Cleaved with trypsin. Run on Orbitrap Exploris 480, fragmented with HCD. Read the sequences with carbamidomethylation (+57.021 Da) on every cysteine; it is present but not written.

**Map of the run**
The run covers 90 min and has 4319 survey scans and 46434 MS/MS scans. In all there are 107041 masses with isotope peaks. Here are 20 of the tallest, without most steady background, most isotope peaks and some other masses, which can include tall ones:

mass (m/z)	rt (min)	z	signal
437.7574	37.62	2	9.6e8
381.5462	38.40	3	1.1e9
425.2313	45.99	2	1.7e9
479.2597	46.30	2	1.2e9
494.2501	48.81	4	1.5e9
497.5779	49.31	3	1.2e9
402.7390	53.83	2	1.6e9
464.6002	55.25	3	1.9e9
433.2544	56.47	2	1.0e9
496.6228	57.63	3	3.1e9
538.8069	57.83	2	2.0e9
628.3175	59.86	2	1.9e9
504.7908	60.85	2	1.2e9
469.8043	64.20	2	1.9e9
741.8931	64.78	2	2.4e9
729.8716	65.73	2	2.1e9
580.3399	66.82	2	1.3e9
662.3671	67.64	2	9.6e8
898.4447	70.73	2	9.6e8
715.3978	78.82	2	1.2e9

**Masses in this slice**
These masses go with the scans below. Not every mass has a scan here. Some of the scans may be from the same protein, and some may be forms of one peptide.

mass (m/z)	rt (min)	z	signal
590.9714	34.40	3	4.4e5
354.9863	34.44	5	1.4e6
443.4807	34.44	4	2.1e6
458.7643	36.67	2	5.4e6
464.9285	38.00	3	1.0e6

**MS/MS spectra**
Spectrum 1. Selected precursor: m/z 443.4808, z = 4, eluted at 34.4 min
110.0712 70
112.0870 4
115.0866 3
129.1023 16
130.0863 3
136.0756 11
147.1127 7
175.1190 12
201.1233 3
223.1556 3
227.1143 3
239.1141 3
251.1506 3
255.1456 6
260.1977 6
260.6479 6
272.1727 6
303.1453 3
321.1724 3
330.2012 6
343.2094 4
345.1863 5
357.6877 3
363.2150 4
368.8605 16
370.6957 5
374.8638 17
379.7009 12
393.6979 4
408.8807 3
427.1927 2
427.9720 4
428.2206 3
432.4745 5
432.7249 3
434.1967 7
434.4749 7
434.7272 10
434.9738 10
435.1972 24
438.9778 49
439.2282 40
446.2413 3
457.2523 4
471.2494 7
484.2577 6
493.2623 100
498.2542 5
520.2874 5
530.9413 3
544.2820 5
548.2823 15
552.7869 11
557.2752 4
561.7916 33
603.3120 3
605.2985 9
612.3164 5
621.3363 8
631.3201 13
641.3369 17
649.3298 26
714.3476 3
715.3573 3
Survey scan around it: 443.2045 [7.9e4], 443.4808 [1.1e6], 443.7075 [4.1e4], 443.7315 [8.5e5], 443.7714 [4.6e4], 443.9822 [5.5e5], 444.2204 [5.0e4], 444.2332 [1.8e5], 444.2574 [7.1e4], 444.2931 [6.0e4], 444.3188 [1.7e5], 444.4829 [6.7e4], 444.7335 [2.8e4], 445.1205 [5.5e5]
Marked peaks:
110.07: immonium H
112.09: immonium R-NH3
136.08: immonium Y
175.12: y1
239.11: int. TH
255.15: y2-NH3
272.17: y2
303.15: b2-NH3
321.17: y6^2
343.21: y3
345.19: int. TSR
374.86: y10^3
393.70: b6^2
427.19: int. THTS
435.20: b3
438.98: parent-H2O^4
439.23: parent-NH3^4
446.24: y12^3
457.25: y4
484.26: y9-H2O^2
493.26: y9^2
520.29: a4
544.28: y5
548.28: b4
552.79: y10-H2O^2
557.28: b9-NH3^2
561.79: y10^2
603.31: y11-H2O^2
612.32: y11^2
621.34: a5
631.32: b5-H2O
641.34: y6
649.33: b5
Call: YRDLTHTSRPSNAPR [confident]

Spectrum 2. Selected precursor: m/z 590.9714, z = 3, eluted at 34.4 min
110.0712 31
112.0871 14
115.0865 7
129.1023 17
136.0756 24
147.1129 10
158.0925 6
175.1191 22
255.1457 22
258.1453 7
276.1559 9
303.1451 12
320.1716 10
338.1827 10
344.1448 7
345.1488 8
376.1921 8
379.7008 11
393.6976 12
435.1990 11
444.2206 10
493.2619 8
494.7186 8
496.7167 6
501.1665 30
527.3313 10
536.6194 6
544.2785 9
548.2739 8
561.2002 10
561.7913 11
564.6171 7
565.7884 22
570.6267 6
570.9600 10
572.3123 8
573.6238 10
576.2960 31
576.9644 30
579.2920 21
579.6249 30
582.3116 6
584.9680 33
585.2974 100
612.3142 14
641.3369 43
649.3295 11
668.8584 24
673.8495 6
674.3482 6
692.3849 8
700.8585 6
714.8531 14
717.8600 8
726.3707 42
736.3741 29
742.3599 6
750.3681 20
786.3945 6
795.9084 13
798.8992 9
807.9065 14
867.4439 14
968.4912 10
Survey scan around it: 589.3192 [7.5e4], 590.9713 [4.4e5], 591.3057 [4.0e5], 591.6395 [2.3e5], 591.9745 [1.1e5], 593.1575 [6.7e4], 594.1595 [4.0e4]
Same neutral mass as scan 1, in a different charge state and at about the same time. Recurring here: that scan's b5, b6^2, y1, y5, y6, y9^2, y10^2 and y11^2.
Marked peaks:
110.07: immonium H
112.09: immonium R-NH3
136.08: immonium Y
158.09: y1-NH3
175.12: y1
255.15: y2-NH3
303.15: b2-NH3
320.17: b2
393.70: b6^2
435.20: b3
444.22: b7^2
493.26: y9^2
536.62: y14^3
544.28: y5
561.79: y10^2
565.79: b9^2
584.97: parent-H2O^3
585.30: parent-NH3^3
612.31: y11^2
641.34: y6
649.33: b5
668.86: y12^2
714.85: b12^2
717.86: y13-NH3^2
726.37: y13^2
750.37: b13^2
786.39: b6
795.91: y14-NH3^2
798.90: b14^2
867.44: y8-NH3
968.49: y9-NH3
Call: YRDLTHTSRPSNAPR [confident]

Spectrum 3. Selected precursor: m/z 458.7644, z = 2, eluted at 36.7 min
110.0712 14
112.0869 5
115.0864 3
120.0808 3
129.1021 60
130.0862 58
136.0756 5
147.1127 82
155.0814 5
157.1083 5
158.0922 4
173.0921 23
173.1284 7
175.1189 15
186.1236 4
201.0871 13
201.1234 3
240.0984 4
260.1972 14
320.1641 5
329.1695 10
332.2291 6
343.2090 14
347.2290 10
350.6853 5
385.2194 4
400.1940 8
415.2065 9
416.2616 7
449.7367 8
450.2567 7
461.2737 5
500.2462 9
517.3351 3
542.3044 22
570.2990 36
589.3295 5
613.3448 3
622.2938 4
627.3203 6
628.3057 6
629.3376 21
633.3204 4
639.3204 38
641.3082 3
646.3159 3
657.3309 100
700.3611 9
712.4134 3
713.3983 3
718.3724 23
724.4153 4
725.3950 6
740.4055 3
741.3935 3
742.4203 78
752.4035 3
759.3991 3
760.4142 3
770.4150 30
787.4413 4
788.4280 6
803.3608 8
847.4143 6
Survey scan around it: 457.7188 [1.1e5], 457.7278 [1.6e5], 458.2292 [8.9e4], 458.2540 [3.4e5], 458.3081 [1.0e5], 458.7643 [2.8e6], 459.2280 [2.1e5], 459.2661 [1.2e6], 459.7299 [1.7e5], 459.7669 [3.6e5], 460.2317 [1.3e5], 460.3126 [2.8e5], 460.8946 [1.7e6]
Marked peaks:
112.09: immonium R-NH3
129.10: y1-H2O
130.09: y1-NH3
147.11: y1
260.20: y2
320.16: b5-H2O^2
329.17: b5^2
400.19: b3
517.34: y4
629.34: a5
639.32: b5-H2O
657.33: b5
742.42: a6
752.40: b6-H2O
760.41: y6
770.42: b6
Call: RNEKEIK [likely]

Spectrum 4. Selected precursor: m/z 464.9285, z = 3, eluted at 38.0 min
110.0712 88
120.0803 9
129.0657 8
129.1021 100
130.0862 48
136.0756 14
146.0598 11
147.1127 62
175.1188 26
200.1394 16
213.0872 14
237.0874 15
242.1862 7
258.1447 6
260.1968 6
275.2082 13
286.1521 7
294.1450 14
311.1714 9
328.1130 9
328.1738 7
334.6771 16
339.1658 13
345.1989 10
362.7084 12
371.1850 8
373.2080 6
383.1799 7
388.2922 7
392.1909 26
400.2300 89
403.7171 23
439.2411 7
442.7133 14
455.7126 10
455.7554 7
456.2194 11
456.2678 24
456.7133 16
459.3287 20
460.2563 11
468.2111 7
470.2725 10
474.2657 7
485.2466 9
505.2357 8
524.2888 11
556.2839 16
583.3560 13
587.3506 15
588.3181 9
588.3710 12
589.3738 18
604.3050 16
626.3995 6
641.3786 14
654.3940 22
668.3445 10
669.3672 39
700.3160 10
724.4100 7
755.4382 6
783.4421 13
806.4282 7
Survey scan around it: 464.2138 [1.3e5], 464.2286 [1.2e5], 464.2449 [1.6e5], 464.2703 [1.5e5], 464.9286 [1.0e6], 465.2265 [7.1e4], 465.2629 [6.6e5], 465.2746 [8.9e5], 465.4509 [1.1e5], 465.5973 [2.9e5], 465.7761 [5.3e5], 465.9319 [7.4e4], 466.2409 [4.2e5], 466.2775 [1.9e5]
Marked peaks:
110.07: immonium H
129.10: y1-H2O
130.09: y1-NH3
147.11: y1
200.14: y2-H2O
258.14: y3-NH3
286.15: b2
362.71: y7^2
403.72: b7^2
460.26: b8^2
474.27: y5
485.25: b4
524.29: b9^2
556.28: b5
587.35: y6
588.32: b11^2
669.37: b6
724.41: y7
806.43: b7
Call: REQAALHLQAGAK [confident]

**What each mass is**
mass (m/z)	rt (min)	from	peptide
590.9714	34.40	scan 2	YRDLTHTSRPSNAPR
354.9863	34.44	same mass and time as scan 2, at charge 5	YRDLTHTSRPSNAPR
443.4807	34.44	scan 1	YRDLTHTSRPSNAPR
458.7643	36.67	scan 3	RNEKEIK (uncertain)
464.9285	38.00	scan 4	REQAALHLQAGAK